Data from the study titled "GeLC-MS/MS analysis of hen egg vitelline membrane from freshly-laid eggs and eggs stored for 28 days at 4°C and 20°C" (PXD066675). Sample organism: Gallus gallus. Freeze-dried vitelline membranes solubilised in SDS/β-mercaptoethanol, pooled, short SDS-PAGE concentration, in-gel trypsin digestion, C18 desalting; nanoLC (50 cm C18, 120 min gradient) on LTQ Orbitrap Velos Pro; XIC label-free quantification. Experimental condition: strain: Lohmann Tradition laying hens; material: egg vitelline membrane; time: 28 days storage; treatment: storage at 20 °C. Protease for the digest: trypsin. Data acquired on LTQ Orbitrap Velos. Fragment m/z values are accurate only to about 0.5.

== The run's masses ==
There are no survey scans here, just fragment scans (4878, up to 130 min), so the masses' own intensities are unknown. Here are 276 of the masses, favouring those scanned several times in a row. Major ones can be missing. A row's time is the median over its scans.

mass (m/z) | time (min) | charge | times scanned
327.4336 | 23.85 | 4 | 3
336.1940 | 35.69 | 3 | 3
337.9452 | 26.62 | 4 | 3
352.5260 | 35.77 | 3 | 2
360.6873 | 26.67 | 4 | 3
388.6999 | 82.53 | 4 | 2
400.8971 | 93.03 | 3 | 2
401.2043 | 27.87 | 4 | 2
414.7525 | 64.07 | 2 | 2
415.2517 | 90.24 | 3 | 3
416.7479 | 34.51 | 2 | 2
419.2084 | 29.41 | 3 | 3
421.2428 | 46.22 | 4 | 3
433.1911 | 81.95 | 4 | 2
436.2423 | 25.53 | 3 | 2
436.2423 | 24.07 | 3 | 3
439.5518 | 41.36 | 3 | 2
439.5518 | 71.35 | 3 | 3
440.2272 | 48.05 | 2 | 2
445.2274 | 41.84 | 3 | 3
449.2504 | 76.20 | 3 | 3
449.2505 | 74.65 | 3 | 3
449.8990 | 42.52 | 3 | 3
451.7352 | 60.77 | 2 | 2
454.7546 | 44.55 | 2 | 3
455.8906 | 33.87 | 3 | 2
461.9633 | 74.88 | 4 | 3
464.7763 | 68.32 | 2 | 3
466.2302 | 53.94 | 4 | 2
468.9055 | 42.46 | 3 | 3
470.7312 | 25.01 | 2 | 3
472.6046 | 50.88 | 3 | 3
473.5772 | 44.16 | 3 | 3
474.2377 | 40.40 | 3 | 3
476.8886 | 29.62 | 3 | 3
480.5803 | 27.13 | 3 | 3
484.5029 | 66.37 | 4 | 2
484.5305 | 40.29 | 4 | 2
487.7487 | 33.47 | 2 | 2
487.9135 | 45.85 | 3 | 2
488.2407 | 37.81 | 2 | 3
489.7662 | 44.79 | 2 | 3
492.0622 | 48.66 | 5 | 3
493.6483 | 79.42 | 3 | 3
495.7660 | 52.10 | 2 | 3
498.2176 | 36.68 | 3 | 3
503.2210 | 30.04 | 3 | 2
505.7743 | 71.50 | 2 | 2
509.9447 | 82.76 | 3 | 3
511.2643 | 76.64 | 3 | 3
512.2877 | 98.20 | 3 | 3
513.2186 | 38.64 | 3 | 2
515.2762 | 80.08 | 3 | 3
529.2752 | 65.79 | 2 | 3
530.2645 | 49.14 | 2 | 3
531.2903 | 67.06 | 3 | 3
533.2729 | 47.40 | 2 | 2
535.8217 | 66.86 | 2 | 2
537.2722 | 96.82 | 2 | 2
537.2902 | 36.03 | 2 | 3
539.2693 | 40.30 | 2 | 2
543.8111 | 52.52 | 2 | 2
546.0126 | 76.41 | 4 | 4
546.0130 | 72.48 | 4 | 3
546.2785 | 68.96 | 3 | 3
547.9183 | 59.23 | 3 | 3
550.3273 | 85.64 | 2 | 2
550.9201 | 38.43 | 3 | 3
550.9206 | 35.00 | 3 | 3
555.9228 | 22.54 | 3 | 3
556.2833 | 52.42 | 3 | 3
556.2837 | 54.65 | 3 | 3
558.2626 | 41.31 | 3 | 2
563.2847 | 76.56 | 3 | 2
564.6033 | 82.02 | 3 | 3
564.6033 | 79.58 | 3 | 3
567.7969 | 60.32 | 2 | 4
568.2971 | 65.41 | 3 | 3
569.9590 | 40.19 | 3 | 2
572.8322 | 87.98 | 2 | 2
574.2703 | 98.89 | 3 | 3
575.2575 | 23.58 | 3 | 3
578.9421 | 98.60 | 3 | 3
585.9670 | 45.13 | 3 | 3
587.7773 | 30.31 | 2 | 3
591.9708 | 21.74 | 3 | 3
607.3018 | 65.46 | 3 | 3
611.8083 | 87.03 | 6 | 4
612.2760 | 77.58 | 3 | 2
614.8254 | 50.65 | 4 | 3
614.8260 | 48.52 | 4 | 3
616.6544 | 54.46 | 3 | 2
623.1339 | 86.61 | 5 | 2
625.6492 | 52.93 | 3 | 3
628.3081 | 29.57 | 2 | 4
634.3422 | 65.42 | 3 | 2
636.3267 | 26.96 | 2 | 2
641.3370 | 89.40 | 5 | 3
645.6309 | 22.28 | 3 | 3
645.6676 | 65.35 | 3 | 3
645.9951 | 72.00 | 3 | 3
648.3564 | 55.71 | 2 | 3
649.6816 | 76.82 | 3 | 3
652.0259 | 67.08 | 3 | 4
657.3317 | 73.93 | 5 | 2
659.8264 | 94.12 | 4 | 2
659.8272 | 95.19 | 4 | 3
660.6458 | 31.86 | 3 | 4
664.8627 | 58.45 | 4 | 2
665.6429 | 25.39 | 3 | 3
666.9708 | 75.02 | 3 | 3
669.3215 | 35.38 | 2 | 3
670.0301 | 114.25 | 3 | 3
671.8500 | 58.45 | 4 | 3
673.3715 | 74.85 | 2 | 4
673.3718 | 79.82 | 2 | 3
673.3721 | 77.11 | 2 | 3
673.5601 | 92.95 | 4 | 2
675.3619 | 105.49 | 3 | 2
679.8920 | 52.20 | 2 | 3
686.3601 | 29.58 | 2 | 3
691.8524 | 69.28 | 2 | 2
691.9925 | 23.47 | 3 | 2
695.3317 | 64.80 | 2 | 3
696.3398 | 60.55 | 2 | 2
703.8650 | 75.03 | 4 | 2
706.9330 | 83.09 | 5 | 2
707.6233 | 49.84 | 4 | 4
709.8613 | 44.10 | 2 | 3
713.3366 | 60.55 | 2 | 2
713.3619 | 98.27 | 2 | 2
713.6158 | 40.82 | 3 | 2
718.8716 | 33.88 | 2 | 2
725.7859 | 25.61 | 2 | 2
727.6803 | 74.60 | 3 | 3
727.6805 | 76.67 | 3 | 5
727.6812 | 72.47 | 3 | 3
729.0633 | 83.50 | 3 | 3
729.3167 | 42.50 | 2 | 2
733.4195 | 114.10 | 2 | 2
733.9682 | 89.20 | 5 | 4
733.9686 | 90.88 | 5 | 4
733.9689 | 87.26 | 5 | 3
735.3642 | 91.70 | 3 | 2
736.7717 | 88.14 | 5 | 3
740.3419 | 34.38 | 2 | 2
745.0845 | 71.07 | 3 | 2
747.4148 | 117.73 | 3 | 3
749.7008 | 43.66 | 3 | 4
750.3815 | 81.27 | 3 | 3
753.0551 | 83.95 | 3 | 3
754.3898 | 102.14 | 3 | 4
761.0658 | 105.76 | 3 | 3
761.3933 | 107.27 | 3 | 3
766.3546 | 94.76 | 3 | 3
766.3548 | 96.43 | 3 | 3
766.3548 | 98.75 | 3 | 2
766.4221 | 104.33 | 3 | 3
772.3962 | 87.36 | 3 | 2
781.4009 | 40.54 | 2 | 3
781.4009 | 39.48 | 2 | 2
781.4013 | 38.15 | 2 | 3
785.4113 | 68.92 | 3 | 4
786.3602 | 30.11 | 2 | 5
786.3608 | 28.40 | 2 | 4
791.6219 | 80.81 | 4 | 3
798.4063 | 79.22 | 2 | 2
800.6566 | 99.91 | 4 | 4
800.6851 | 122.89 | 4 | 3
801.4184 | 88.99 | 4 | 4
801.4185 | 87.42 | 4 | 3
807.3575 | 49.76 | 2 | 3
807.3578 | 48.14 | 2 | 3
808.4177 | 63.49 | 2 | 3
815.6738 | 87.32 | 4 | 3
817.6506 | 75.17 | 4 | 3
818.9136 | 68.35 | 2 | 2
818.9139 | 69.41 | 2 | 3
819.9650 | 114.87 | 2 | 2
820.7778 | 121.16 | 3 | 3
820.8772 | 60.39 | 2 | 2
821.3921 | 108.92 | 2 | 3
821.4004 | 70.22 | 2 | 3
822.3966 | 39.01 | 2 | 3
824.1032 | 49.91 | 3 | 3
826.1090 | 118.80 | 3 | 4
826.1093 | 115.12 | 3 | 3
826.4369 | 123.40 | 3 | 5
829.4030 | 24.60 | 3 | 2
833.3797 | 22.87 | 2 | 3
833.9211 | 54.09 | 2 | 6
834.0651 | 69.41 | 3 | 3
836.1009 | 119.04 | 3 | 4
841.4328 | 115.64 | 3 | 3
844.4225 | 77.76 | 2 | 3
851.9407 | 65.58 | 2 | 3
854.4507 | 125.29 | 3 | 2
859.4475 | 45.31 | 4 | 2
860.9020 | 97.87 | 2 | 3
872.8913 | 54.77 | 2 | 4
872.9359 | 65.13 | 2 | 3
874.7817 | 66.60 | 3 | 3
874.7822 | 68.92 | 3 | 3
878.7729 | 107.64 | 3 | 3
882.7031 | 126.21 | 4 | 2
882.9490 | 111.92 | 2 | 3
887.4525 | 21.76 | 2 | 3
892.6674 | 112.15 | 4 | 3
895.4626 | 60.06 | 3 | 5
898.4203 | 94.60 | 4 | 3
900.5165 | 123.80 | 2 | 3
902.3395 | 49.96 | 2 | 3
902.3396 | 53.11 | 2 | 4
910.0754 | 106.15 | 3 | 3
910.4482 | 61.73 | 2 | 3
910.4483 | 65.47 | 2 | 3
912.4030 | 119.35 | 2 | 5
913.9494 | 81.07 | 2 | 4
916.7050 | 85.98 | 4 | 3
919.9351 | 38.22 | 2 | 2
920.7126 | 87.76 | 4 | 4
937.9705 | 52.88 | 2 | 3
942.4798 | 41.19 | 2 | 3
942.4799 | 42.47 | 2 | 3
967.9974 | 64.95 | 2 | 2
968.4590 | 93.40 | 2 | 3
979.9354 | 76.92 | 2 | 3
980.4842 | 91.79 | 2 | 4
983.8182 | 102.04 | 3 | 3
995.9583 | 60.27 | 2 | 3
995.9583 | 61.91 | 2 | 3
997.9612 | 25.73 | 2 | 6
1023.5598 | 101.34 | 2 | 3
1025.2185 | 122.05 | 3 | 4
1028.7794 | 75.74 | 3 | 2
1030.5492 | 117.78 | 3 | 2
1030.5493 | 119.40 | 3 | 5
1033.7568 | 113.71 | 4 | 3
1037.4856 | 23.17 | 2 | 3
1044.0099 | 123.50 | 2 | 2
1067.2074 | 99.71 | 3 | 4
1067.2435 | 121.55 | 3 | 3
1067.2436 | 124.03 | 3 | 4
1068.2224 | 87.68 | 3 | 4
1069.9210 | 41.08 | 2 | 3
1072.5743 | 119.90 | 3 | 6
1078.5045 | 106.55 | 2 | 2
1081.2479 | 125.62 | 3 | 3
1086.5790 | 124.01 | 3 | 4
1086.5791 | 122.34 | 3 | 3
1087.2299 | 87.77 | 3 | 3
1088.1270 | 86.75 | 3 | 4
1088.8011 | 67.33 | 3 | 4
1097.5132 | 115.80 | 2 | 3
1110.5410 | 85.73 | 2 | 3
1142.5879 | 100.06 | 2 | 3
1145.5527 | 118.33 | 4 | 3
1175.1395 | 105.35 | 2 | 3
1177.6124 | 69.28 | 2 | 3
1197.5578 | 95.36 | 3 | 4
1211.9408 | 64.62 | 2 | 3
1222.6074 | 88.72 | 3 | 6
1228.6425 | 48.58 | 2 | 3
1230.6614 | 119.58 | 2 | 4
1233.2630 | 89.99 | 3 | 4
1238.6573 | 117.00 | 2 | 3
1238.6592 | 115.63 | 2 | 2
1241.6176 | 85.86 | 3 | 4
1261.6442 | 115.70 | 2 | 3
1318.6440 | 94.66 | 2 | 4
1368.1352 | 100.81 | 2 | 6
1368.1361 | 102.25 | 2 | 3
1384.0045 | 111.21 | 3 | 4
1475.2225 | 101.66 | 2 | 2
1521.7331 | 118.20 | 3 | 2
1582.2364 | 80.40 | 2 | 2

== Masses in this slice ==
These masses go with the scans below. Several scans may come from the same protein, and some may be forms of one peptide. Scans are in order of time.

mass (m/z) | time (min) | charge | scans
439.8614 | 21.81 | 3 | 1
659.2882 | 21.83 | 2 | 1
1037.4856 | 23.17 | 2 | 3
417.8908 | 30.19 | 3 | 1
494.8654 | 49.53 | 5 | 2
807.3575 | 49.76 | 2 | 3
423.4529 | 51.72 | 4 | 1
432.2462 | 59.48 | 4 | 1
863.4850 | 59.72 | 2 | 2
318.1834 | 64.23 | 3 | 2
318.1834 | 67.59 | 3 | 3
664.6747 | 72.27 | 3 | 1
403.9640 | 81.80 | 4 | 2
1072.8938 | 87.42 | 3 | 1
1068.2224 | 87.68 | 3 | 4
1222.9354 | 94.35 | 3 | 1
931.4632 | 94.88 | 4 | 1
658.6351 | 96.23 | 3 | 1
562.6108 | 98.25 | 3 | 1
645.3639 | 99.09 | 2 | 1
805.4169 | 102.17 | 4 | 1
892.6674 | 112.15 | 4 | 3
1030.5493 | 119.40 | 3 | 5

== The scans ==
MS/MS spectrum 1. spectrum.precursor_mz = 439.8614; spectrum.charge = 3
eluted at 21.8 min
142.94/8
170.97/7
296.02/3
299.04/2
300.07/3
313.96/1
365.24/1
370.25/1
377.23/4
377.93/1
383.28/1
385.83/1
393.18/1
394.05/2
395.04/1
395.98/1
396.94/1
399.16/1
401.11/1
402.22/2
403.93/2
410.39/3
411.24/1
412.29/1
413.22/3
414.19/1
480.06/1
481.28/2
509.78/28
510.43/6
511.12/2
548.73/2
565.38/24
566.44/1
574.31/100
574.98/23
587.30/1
Interpreted peaks: y3 403.93; y8++ 509.78; y9++ 574.31; b2 170.97; b3 300.07; y9-H2O++ 565.38; a2 142.94
Sequences that fit:
1. GLEGC[Carbamidomethyl]YPHC[Carbamidomethyl]PK	strong
Protein: VWFD domain-containing protein (MUC5ACL, A0A8V0ZNE4)

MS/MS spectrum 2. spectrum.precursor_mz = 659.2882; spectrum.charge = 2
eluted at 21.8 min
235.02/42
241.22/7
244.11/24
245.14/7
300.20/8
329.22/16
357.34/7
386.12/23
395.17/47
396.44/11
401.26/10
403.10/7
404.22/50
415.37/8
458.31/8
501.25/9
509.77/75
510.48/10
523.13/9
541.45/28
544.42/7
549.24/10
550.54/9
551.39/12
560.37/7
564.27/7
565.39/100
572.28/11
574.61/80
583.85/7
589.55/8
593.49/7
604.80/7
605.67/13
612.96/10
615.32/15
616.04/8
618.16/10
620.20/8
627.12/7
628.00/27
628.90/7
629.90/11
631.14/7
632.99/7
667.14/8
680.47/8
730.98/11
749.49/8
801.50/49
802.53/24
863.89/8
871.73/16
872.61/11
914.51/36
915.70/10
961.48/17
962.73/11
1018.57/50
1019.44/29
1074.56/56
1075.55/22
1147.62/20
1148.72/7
Same neutral mass as scan 1, at another charge and at about the same time. Recurring here: that scan's b3, y3, y8++ and y9++.
Interpreted peaks: y3 404.22; y4 541.45; y6 801.50; y6++ 401.26; y7 961.48; y8 1018.57; y8++ 509.77; y9 1147.62; y9++ 574.61; b3 300.20; b4 357.34; b6 680.47; b8 914.51; b9 1074.56; y9-H2O++ 565.39; a4 329.22; a7 749.49; y6 isotope 802.53; b8 isotope 915.70; y8 isotope 1019.44; b9 isotope 1075.55; y9 isotope 1148.72
Sequences that fit:
1. GLEGC[Carbamidomethyl]YPHC[Carbamidomethyl]PK	very strong
Protein: VWFD domain-containing protein (MUC5ACL, A0A8V0ZNE4)

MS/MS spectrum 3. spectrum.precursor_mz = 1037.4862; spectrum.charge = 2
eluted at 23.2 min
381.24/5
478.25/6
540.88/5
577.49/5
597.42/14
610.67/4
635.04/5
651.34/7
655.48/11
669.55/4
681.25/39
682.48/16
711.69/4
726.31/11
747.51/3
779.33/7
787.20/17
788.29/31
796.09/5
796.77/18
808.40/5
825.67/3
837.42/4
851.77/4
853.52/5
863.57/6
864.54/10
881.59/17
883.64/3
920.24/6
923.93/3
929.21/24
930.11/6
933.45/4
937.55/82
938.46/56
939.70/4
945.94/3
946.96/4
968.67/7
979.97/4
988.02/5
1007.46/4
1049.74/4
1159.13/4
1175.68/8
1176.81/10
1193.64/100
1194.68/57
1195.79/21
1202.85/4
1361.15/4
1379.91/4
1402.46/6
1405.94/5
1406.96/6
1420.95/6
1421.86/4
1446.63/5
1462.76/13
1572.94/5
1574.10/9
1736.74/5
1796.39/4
Interpreted peaks: y5 655.48; y6 726.31; y8 968.67; y10 1193.64; y10++ 597.42; y12 1405.94; y13 1462.76; y14++ 796.09; y17++ 937.55; y18++ 988.02; b7 669.55; b9 881.59; y4-NH3 478.25; y7-NH3 837.42; y10-H2O 1175.68; y10-NH3 1176.81; y14-H2O 1572.94; y14-H2O++ 787.20; b7-H2O 651.34; b9-H2O 863.57; b9-NH3 864.54; b12-H2O 1202.85; y10 isotope 1194.68
Sequences that fit:
1. VTPADQGPDPQNKAC[Carbamidomethyl]SFNK	very strong
Protein: Zona pellucida sperm-binding protein 3 (ZP3, P79762)

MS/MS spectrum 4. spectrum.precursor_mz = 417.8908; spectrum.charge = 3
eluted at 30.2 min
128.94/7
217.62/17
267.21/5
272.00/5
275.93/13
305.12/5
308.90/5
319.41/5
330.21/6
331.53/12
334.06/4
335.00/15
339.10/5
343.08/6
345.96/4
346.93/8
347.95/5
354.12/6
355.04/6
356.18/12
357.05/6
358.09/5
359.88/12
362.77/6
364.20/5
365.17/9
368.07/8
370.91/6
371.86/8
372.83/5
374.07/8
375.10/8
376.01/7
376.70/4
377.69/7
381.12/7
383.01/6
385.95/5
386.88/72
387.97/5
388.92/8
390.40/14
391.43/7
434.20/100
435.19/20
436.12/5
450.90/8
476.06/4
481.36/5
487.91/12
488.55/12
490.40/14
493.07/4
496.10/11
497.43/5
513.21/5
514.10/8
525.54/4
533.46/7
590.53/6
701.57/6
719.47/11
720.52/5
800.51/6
Interpreted peaks: y3 335.00; y4 434.20; y4++ 217.62; y10++ 488.55; b2 275.93; b4 490.40; b6++ 331.53; b7 719.47; y4 isotope 435.19; b7 isotope 720.52
Sequences that fit:
1. FKVN[Deamidated]GDGVVSTK	strong
Protein: Cadherin-1 (CDH1, P08641)

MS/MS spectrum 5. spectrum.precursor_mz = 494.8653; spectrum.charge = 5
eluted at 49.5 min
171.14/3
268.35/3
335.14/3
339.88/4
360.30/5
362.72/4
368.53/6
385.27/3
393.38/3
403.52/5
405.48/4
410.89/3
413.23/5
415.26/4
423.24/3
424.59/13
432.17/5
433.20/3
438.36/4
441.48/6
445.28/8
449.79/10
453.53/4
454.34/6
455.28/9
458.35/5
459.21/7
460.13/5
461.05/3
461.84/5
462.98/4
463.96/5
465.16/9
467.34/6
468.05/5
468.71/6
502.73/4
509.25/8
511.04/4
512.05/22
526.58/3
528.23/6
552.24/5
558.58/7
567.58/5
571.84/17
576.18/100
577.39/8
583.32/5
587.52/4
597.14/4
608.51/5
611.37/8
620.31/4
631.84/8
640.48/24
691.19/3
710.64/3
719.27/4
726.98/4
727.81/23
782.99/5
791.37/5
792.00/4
Interpreted peaks: y5 611.37; y12++ 727.81; b2 171.14; b7 620.31; y9++ or y4 512.05
Sequences that fit:
1. AVAGSHPVAVQC[Carbamidomethyl]QE[Methyl]AQLVVTVHR	moderate
Protein: Zona pellucida sperm-binding protein 3 (ZP3, P79762), if the peptide is right

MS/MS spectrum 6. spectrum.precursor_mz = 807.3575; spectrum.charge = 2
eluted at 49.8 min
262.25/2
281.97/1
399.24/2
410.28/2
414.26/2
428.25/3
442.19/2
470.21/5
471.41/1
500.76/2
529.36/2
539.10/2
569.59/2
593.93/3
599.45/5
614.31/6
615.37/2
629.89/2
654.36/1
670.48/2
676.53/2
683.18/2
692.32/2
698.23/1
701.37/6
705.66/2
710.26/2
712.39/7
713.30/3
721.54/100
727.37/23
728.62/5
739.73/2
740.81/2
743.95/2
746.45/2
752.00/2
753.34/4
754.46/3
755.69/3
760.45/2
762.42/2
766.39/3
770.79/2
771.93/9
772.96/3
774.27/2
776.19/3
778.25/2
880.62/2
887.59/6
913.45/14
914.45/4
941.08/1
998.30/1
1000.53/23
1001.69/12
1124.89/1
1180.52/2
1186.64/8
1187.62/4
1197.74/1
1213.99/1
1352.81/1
Interpreted peaks: y2 262.25; y3 399.24; y4 470.21; y5 599.45; y6 670.48; y7 727.37; y8 913.45; y9 1000.53; y10 1186.64; y10++ 593.93; y13++ 721.54; b5 428.25; b6 614.31; b7 701.37; y13-H2O++ 712.39; b6 isotope 615.37; y8 isotope 914.45; y9 isotope 1001.69
Sequences that fit:
1. GDPSAWSWGAEAHSR	very strong
Protein: Zona pellucida sperm-binding protein 3 (ZP3, P79762)

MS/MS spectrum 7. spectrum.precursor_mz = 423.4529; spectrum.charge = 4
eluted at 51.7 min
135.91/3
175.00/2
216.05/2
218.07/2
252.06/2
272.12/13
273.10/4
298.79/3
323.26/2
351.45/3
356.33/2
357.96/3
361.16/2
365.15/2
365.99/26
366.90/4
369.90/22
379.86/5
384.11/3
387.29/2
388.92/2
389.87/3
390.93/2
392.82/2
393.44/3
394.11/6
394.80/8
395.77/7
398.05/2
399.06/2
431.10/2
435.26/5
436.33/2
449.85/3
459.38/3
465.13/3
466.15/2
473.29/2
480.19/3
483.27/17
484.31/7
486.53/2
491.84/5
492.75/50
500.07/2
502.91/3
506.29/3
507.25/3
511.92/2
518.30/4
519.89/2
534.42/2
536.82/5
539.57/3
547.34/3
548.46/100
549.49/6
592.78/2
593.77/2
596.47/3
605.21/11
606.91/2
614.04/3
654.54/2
Interpreted peaks: y2 272.12; y3 435.26; y8++ 548.46; y9++ 605.21; y12+++ 492.75; b2 216.05; b4 384.11; b5 483.27; y8+++ or b4-H2O 365.99; y3 isotope 436.33; b5 isotope 484.31
Sequences that fit:
1. TNPAVIPIEC[Carbamidomethyl]HYPR plus an aluminium ion in place of three protons (+23.958 Da), site not determined	strong
Protein: Zona pellucida sperm-binding protein 3 (ZP3, P79762)

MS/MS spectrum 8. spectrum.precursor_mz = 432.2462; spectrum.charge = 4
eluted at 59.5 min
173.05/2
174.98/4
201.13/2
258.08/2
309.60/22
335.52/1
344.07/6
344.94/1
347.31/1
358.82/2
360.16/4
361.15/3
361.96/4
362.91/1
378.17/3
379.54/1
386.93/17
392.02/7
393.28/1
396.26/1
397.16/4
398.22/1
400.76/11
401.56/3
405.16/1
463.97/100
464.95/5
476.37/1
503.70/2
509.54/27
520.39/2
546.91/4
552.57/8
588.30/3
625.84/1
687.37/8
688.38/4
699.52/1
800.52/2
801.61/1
Interpreted peaks: y1 174.98; y3 360.16; y5 588.30; y8++ 463.97; y8+++ 309.60; y9++ 520.39; y13+++ 509.54; b6 687.37; b7++ 400.76; b6 isotope 688.38
Sequences that fit:
1. AEKFPNIPLKDLGQR	very strong
Protein: VWFD domain-containing protein (MUC5ACL, A0A8V0ZNE4)

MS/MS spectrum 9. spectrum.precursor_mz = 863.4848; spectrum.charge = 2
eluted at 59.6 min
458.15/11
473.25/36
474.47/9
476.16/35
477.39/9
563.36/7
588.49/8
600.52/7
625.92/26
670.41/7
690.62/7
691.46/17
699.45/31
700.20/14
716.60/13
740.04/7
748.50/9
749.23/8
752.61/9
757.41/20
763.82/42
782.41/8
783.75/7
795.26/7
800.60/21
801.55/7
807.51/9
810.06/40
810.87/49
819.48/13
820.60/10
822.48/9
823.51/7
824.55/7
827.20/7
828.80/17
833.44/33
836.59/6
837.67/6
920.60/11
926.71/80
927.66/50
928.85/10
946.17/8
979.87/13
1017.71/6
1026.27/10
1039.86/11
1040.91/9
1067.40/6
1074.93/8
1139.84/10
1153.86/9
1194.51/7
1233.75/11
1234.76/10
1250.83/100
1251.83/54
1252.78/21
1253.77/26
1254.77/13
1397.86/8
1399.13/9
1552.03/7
Interpreted peaks: y4 473.25; y5 588.49; y6 716.60; y8 926.71; y9 1039.86; y10 1153.86; y11 1250.83; y11++ 625.92; y12 1397.86; y13++ 763.82; b4 476.16; b7 800.60; b11 1253.77; b14 1552.03; y11-NH3 1233.75; y12-H2O++ 690.62; b6-NH3 670.41; b7-H2O 782.41; y12++ or y6-NH3 699.45; b7 isotope 801.55; y8 isotope 927.66; y9 isotope 1040.91; y11-NH3 isotope 1234.76; y11 isotope 1251.83; b11 isotope 1254.77
Sequences that fit:
1. AEKFPNIPLKDLGQR	very strong
Protein: VWFD domain-containing protein (MUC5ACL, A0A8V0ZNE4)

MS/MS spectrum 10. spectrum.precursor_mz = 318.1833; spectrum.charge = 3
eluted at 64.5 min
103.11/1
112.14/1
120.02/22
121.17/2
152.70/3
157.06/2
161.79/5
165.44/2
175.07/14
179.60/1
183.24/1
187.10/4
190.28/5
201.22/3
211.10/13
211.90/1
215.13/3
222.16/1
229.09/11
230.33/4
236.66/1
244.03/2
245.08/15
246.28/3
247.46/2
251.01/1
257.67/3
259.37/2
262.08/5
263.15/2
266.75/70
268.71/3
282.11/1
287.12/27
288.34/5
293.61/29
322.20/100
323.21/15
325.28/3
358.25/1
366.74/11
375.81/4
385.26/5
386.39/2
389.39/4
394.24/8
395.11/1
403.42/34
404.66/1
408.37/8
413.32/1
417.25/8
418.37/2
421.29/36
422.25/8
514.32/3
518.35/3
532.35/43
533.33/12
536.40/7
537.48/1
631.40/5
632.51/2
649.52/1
Interpreted peaks: y1 175.07; y2 322.20; y3 421.29; y3++ 211.10; y4 536.40; y4++ 268.71; y5++ 325.28; y6++ 403.42; b3 417.25; b4 532.35; b4++ 266.75; b5 631.40; b2-NH3 287.12; b4-H2O 514.32; imm(F) 120.02; b3 isotope 418.37; y3 isotope 422.25; b4 isotope 533.33; y4 isotope 537.48; b5 isotope 632.51
Sequences that fit:
1. FRIDVFR	very strong
Protein: Zona pellucida sperm-binding protein 3 (ZP3, P79762)

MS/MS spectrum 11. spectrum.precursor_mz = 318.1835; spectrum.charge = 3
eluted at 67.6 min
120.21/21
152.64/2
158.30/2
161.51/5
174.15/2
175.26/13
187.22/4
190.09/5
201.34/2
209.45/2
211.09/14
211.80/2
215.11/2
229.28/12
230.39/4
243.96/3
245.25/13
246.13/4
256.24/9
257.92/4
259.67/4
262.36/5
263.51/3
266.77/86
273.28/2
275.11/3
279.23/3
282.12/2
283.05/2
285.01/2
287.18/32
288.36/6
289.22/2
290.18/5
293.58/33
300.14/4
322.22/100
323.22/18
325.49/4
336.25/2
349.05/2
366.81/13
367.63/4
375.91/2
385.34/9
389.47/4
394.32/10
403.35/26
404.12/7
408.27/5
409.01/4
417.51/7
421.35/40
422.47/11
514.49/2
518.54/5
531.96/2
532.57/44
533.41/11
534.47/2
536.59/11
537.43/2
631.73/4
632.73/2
Same precursor as scan 10, but 3 min later. The peaks in common include that scan's b3, b4, b4++, y1, y2, y3, y4 and y5++.
Interpreted peaks: y1 175.26; y2 322.22; y3 421.35; y4 536.59; y5++ 325.49; b3 417.51; b4 532.57; b4++ 266.77; a3 389.47; y6++ or y3-H2O 403.35; imm(F) 120.21; y3 isotope 422.47; b4 isotope 533.41; y4 isotope 537.43
Sequences that fit:
1. FRIDVFR	very strong
Protein: Zona pellucida sperm-binding protein 3 (ZP3, P79762)

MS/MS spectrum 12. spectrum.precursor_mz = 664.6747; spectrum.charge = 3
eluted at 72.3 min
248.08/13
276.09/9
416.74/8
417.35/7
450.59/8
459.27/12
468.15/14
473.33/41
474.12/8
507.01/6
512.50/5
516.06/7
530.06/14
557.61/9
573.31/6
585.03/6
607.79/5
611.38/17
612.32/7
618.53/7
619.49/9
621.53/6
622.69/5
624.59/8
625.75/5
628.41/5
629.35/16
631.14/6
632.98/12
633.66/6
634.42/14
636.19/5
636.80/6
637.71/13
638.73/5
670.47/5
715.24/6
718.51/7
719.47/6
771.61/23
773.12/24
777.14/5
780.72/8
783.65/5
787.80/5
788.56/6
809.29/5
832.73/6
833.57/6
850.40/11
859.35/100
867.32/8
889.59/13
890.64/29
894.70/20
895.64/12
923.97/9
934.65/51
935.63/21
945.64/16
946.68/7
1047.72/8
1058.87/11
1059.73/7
Interpreted peaks: y4 557.61; y6 771.61; y7 934.65; y7++ 468.15; y8 1047.72; y12++ 773.12; y14++ 859.35; y15++ 894.70; b7 832.73; b8 945.64; b8++ 473.33; b9 1058.87; b9++ 530.06; b10++ 611.38; b14++ 867.32; y7 isotope 935.63; b8 isotope 946.68; b9 isotope 1059.73
Sequences that fit:
1. [Carbamidomethyl]-FAGDNRNLIYITC[Carbamidomethyl]HLK	strong
Protein: Zona pellucida sperm-binding protein 3 (ZP3, P79762)

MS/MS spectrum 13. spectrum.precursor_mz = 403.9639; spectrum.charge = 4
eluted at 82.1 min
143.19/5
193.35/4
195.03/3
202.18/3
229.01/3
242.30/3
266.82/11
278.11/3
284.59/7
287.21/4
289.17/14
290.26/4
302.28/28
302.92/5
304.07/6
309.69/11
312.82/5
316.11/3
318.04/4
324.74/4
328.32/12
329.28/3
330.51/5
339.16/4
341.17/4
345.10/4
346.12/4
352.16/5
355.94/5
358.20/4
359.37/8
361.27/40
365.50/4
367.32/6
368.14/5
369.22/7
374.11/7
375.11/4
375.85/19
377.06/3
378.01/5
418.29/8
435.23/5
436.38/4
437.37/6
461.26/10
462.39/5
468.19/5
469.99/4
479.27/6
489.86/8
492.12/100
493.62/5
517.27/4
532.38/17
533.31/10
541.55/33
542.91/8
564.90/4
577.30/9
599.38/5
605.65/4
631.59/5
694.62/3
Interpreted peaks: y2 289.17; y4 461.26; y7++ 418.29; y8++ 492.12; y8+++ 328.32; b9++ 577.30; b2-NH3 287.21; b4++ or y5++ 266.82; y9+++ or b8+++ 361.27; b4 or y5 532.38; y9++ or b8++ 541.55
Sequences that fit:
1. FRIDVFRFAGDNR	very strong
Protein: Zona pellucida sperm-binding protein 3 (ZP3, P79762)

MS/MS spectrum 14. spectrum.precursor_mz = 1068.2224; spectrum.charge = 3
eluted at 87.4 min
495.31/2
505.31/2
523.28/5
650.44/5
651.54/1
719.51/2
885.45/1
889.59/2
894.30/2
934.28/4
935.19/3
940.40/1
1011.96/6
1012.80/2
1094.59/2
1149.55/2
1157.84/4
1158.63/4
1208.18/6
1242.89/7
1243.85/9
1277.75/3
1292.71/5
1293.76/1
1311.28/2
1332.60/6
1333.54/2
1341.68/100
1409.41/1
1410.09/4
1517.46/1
Interpreted peaks: y6 650.44; y22++ 1242.89; y24+++ 894.30; b6 523.28; b8 719.51; b10 889.59; b6-H2O 505.31; a6 495.31; y6 isotope 651.54
Sequences that fit:
1. AVAGSHPVAVQC[Carbamidomethyl]QEAQLVVTVHRDLFGTGR	strong
Protein: Zona pellucida sperm-binding protein 3 (ZP3, P79762)

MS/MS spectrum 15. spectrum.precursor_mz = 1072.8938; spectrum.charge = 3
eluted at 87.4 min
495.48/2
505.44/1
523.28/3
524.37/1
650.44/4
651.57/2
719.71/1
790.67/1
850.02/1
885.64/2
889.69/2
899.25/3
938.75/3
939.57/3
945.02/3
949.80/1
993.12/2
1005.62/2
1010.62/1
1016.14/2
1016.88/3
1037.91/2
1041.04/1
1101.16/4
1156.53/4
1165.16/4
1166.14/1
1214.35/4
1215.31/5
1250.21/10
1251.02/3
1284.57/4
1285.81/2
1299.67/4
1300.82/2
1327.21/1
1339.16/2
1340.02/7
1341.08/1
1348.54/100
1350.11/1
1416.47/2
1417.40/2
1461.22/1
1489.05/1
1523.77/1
Interpreted peaks: y6 650.44; y21++ 1214.35; y23++ 1299.67; b6 523.28; b6 isotope 524.37; y6 isotope 651.57
Sequences that fit:
1. AVAGSHPVAVQC[Propionamide]QEAQLVVTVHRDLFGTGR	very weak
Protein: Zona pellucida sperm-binding protein 3 (ZP3, P79762), if the peptide is right

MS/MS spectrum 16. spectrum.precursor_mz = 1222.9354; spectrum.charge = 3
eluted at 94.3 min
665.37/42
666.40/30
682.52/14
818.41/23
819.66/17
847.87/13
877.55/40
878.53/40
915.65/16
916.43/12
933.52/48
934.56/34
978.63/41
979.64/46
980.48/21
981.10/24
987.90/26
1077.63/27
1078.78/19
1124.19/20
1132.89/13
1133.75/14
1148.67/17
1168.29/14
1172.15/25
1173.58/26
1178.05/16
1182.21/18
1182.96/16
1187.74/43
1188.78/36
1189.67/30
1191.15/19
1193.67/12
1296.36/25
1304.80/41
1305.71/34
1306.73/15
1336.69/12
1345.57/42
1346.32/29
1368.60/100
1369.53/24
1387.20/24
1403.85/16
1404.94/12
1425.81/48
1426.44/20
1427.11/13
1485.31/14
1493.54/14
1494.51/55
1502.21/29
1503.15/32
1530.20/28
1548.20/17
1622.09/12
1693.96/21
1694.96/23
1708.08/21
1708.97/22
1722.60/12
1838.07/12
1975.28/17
Interpreted peaks: y5 665.37; y7 877.55; y8 978.63; y9 1077.63; y11 1304.80; y12 1403.85; y15 1708.08; y17++ 987.90; y30++ 1622.09; b8 818.41; b9 933.52; b11 1133.75; b17 1693.96; b17++ 847.87; b22++ 1132.89; b23++ 1182.21; b26++ 1345.57; y10-H2O 1187.74; b9 isotope 934.56; y9 isotope 1078.78; y10-H2O isotope 1188.78; y11 isotope 1305.71; y12 isotope 1404.94; b17 isotope 1694.96; y15 isotope 1708.97
Sequences that fit:
1. HSSLNAAHN[Deamidated]TVTFAAGLHEC[Carbamidomethyl]GSVVQVTPDTLIYR	weak
2. HSSLN[Deamidated]AAHNTVTFAAGLHEC[Carbamidomethyl]GSVVQVTPDTLIYR	very weak
The peaks do not settle the modification site.
Protein: Zona pellucida sperm-binding protein 3 (ZP3, P79762), if the peptide is right

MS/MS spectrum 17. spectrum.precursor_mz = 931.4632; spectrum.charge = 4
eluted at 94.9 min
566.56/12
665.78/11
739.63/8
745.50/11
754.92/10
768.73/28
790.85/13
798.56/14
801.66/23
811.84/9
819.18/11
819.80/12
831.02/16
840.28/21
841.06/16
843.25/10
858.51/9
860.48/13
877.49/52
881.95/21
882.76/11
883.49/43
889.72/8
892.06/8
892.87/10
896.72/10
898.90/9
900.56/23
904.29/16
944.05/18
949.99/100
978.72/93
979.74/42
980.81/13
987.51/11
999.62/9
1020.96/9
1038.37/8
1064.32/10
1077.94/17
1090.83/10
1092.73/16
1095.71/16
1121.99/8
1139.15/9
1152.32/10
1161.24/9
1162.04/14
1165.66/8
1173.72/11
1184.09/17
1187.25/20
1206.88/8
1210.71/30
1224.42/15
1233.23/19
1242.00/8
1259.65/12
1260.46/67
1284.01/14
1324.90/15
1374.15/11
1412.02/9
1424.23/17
Interpreted peaks: y7 877.49; y8 978.72; y9 1077.94; y17++ 987.51; b10 1090.83; b16++ 819.18; b8-NH3 858.51; y8 isotope 979.74
Sequences that fit:
1. [Carbamidomethyl]-HSSLNAAHNTVTFAAGLHEC[Carbamidomethyl]GSVVQVTPDTLIYR	very weak
2. HSSLNAAH[Carbamidomethyl]NTVTFAAGLHEC[Carbamidomethyl]GSVVQVTPDTLIYR	very weak
3. H[Carbamidomethyl]SSLNAAHNTVTFAAGLHEC[Carbamidomethyl]GSVVQVTPDTLIYR	very weak
The peaks do not settle the modification site.
Protein: Zona pellucida sperm-binding protein 3 (ZP3, P79762), if the peptide is right

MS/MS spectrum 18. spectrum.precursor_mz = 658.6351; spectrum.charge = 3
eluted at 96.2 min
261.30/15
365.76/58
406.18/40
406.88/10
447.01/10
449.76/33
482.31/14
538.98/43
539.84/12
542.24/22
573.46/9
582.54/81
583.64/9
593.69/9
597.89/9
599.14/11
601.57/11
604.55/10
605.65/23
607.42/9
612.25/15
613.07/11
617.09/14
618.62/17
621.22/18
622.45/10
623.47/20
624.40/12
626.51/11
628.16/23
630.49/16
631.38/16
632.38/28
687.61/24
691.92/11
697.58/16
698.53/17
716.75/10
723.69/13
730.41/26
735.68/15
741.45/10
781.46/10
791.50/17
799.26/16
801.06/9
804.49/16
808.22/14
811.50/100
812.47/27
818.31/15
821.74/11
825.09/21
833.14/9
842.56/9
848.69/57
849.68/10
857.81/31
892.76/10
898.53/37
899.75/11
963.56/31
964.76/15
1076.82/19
Interpreted peaks: y8 811.50; y9 898.53; y9++ 449.76; y16++ 808.22; y17++ 857.81; b2 261.30; b9 963.56; b9++ 482.31; b10++ 538.98; b11++ 582.54; b16++ 818.31; y17-H2O++ 848.69; b11-H2O++ 573.46; y5 or y11++ 542.24; y8 isotope 812.47
Sequences that fit:
1. LFVDSC[Carbamidomethyl]VAALSPDGDSSPH	very strong
Protein: Zona pellucida sperm-binding protein 3 (ZP3, P79762)

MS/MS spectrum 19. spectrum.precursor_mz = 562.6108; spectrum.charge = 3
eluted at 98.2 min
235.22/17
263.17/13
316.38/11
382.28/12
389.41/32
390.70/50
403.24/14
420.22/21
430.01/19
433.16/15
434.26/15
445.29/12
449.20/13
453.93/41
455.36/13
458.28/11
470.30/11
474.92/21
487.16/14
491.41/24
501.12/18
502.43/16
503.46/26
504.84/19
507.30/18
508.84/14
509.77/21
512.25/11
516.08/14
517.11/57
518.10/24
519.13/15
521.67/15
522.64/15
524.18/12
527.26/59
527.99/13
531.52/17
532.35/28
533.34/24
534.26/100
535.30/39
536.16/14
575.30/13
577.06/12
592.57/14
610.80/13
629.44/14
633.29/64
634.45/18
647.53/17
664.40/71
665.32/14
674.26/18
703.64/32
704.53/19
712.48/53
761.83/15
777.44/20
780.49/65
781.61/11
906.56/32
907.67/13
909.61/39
Interpreted peaks: y3 420.22; y4 534.26; y6 780.49; y7 909.61; y7++ 455.36; y12++ 712.48; b2 263.17; b6 664.40; b7 777.44; b7++ 389.41; b8 906.56; b8++ 453.93; b9++ 527.26; a2 235.22; b4-H2O or y3-NH3 403.24; y5 or y10++ 633.29; b6 isotope 665.32; y6 isotope 781.61; b8 isotope 907.67
Sequences that fit:
1. YVASNELEFVNSWK	very strong
Protein: Mucin-6 (MUC6, F1NBL0)

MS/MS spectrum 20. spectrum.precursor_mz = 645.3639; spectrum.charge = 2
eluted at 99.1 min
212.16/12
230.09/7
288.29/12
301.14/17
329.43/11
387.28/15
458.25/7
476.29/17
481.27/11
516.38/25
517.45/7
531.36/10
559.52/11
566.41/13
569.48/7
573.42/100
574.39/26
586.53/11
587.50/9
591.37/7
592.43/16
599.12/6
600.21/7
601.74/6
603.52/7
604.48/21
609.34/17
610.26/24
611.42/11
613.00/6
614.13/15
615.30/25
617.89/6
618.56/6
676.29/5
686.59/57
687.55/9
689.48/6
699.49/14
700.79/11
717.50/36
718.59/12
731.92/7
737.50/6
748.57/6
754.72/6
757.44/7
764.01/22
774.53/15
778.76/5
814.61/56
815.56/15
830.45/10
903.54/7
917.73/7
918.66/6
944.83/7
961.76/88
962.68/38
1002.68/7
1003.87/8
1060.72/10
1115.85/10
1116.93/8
Interpreted peaks: y2 288.29; y3 387.28; y4 516.38; y5 573.42; y6 686.59; y7 814.61; y8 961.76; y9 1060.72; y10++ 566.41; b3 230.09; b4 329.43; b5 476.29; b6 604.48; b7 717.50; b8 774.53; b9 903.54; b10 1002.68; b11 1115.85; b3-H2O 212.16; b5-H2O 458.25; b7-H2O 699.49; b8-NH3 757.44; a7 689.48; y4 isotope 517.45; y5 isotope 574.39; y6 isotope 687.55; b7 isotope 718.59; y7 isotope 815.56; y8 isotope 962.68; b11 isotope 1116.93
Sequences that fit:
1. ASAVFQLGEVLR	very strong
Protein: Zona pellucida sperm-binding protein 3 (A0A8V0ZJ05)

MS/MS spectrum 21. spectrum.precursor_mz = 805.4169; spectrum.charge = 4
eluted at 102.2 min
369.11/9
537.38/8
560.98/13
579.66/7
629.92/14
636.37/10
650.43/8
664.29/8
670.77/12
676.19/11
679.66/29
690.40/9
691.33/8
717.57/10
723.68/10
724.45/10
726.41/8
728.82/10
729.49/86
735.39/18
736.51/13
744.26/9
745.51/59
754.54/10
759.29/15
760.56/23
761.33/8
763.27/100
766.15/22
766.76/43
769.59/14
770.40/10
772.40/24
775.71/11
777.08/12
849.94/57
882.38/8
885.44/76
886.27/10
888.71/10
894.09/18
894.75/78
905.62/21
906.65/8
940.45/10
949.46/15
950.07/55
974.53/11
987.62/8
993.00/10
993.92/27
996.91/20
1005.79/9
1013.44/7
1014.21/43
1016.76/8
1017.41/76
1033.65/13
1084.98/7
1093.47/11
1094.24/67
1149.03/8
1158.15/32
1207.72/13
Interpreted peaks: y5 537.38; y6 650.43; y10++ 579.66; y11++ 629.92; y12++ 679.66; y15++ 849.94; y16++ 885.44; y17++ 949.46; y18++ 1013.44; y18+++ 676.19; y19++ 1093.47; y20+++ 772.40; b7 636.37; b8 735.39; b10 905.62; b11 1033.65; b17++ 882.38; b22+++ 766.76; b10 isotope 906.65
Sequences that fit:
1. AVAGSH[Oxidation]PVAVQC[Carbamidomethyl]QEAQLVVTVHRDLFGTGR	weak
2. AVAGSHP[Oxidation]VAVQC[Carbamidomethyl]QEAQLVVTVHRDLFGTGR	very weak
The peaks do not settle the modification site.
Protein: Zona pellucida sperm-binding protein 3 (ZP3, P79762), if the peptide is right

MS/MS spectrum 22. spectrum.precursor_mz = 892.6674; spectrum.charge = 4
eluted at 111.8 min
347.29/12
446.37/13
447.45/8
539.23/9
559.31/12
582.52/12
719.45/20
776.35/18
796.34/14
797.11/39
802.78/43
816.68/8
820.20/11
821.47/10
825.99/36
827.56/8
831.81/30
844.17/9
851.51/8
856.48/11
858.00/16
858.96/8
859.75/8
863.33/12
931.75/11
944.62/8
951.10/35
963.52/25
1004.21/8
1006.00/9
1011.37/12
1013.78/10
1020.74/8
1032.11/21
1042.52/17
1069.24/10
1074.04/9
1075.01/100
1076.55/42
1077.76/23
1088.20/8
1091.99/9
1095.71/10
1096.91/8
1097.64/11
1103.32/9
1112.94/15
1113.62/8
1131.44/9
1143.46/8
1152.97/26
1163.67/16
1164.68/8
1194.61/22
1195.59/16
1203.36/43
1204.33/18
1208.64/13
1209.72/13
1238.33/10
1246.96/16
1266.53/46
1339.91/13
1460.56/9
Interpreted peaks: y3 347.29; y4 446.37; y5 559.31; y6 719.45; y7 776.35; y18++ 1011.37; y22++ 1203.36; y22+++ 802.78; y23++ 1246.96; y29+++ 1032.11; b7 821.47; b9 963.52; b10 1076.55; b11 1163.67; b21++ 1095.71; b23++ 1208.64; b24++ 1266.53; b25++ 1339.91; y9-NH3 1020.74; b11 isotope 1164.68
Sequences that fit:
1. LFVDSC[Carbamidomethyl]VAALSPDGDSSPHYAIIDFNGC[Carbamidomethyl]LVDGR	very strong
Protein: Zona pellucida sperm-binding protein 3 (ZP3, P79762)

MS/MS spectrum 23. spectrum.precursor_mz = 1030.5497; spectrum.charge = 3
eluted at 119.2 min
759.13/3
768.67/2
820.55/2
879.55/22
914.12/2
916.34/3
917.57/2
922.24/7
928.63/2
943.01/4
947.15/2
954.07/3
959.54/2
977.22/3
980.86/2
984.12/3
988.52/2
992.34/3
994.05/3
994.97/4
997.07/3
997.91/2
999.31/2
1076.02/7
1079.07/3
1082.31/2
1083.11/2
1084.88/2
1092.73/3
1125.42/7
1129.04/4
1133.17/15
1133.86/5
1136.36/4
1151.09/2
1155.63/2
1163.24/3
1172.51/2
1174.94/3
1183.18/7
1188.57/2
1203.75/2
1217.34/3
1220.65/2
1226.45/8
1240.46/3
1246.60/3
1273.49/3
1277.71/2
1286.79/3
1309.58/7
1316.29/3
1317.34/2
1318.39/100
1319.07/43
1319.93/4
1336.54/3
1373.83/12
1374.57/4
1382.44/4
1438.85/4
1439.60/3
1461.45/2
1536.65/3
Interpreted peaks: none
Sequences that fit: no confident match

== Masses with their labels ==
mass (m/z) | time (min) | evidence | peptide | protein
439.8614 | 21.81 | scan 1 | GLEGC[Carbamidomethyl]YPHC[Carbamidomethyl]PK | MUC5ACL
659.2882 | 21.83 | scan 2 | GLEGC[Carbamidomethyl]YPHC[Carbamidomethyl]PK | MUC5ACL
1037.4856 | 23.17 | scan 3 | VTPADQGPDPQNKAC[Carbamidomethyl]SFNK | ZP3
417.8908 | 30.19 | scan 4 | FKVN[Deamidated]GDGVVSTK | CDH1
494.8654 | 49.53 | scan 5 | AVAGSHPVAVQC[Carbamidomethyl]QE[Methyl]AQLVVTVHR (uncertain) | ZP3, if the peptide is right
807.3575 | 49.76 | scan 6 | GDPSAWSWGAEAHSR | ZP3
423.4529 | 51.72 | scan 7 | TNPAVIPIEC[Carbamidomethyl]HYPR with an aluminium ion in place of three protons (+23.958 Da) (unlocalised) | ZP3
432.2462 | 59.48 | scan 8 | AEKFPNIPLKDLGQR | MUC5ACL
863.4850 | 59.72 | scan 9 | AEKFPNIPLKDLGQR | MUC5ACL
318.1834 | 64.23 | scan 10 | FRIDVFR | ZP3
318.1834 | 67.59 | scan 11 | FRIDVFR | ZP3
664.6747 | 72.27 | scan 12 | [Carbamidomethyl]-FAGDNRNLIYITC[Carbamidomethyl]HLK | ZP3
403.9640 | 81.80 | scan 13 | FRIDVFRFAGDNR | ZP3
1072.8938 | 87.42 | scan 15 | AVAGSHPVAVQC[Propionamide]QEAQLVVTVHRDLFGTGR (only a guess) | ZP3, if the peptide is right
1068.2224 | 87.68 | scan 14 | AVAGSHPVAVQC[Carbamidomethyl]QEAQLVVTVHRDLFGTGR | ZP3
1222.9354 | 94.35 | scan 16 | HSSLNAAHN[Deamidated]TVTFAAGLHEC[Carbamidomethyl]GSVVQVTPDTLIYR (uncertain) | ZP3, if the peptide is right
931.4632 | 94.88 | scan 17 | [Carbamidomethyl]-HSSLNAAHNTVTFAAGLHEC[Carbamidomethyl]GSVVQVTPDTLIYR (only a guess) | ZP3, if the peptide is right
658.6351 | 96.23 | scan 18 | LFVDSC[Carbamidomethyl]VAALSPDGDSSPH | ZP3
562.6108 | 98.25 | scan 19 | YVASNELEFVNSWK | MUC6
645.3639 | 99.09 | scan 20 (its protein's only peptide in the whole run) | ASAVFQLGEVLR | Zona pellucida sperm-binding protein 3 (A0A8V0ZJ05) (rests on one peptide)
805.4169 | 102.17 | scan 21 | AVAGSH[Oxidation]PVAVQC[Carbamidomethyl]QEAQLVVTVHRDLFGTGR (only a guess) | ZP3, if the peptide is right
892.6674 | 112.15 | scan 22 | LFVDSC[Carbamidomethyl]VAALSPDGDSSPHYAIIDFNGC[Carbamidomethyl]LVDGR | ZP3
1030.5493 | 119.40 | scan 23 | unassigned | -

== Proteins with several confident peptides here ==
- Scans 1, 2, 8 and 9: 2 peptides of VWFD domain-containing protein (MUC5ACL, A0A8V0ZNE4). These scans cover residues 1205-1215 and 1411-1425 of its 2139 residues.
- Scans 3, 6, 7, 10, 11, 12, 13, 14, 18 and 22: 9 peptides of Zona pellucida sperm-binding protein 3 (ZP3, P79762). These scans cover residues 32-76, 143-156, 224-256 and 276-317 of its 437 residues. Scans 5, 15, 16, 17 and 21 may belong here too.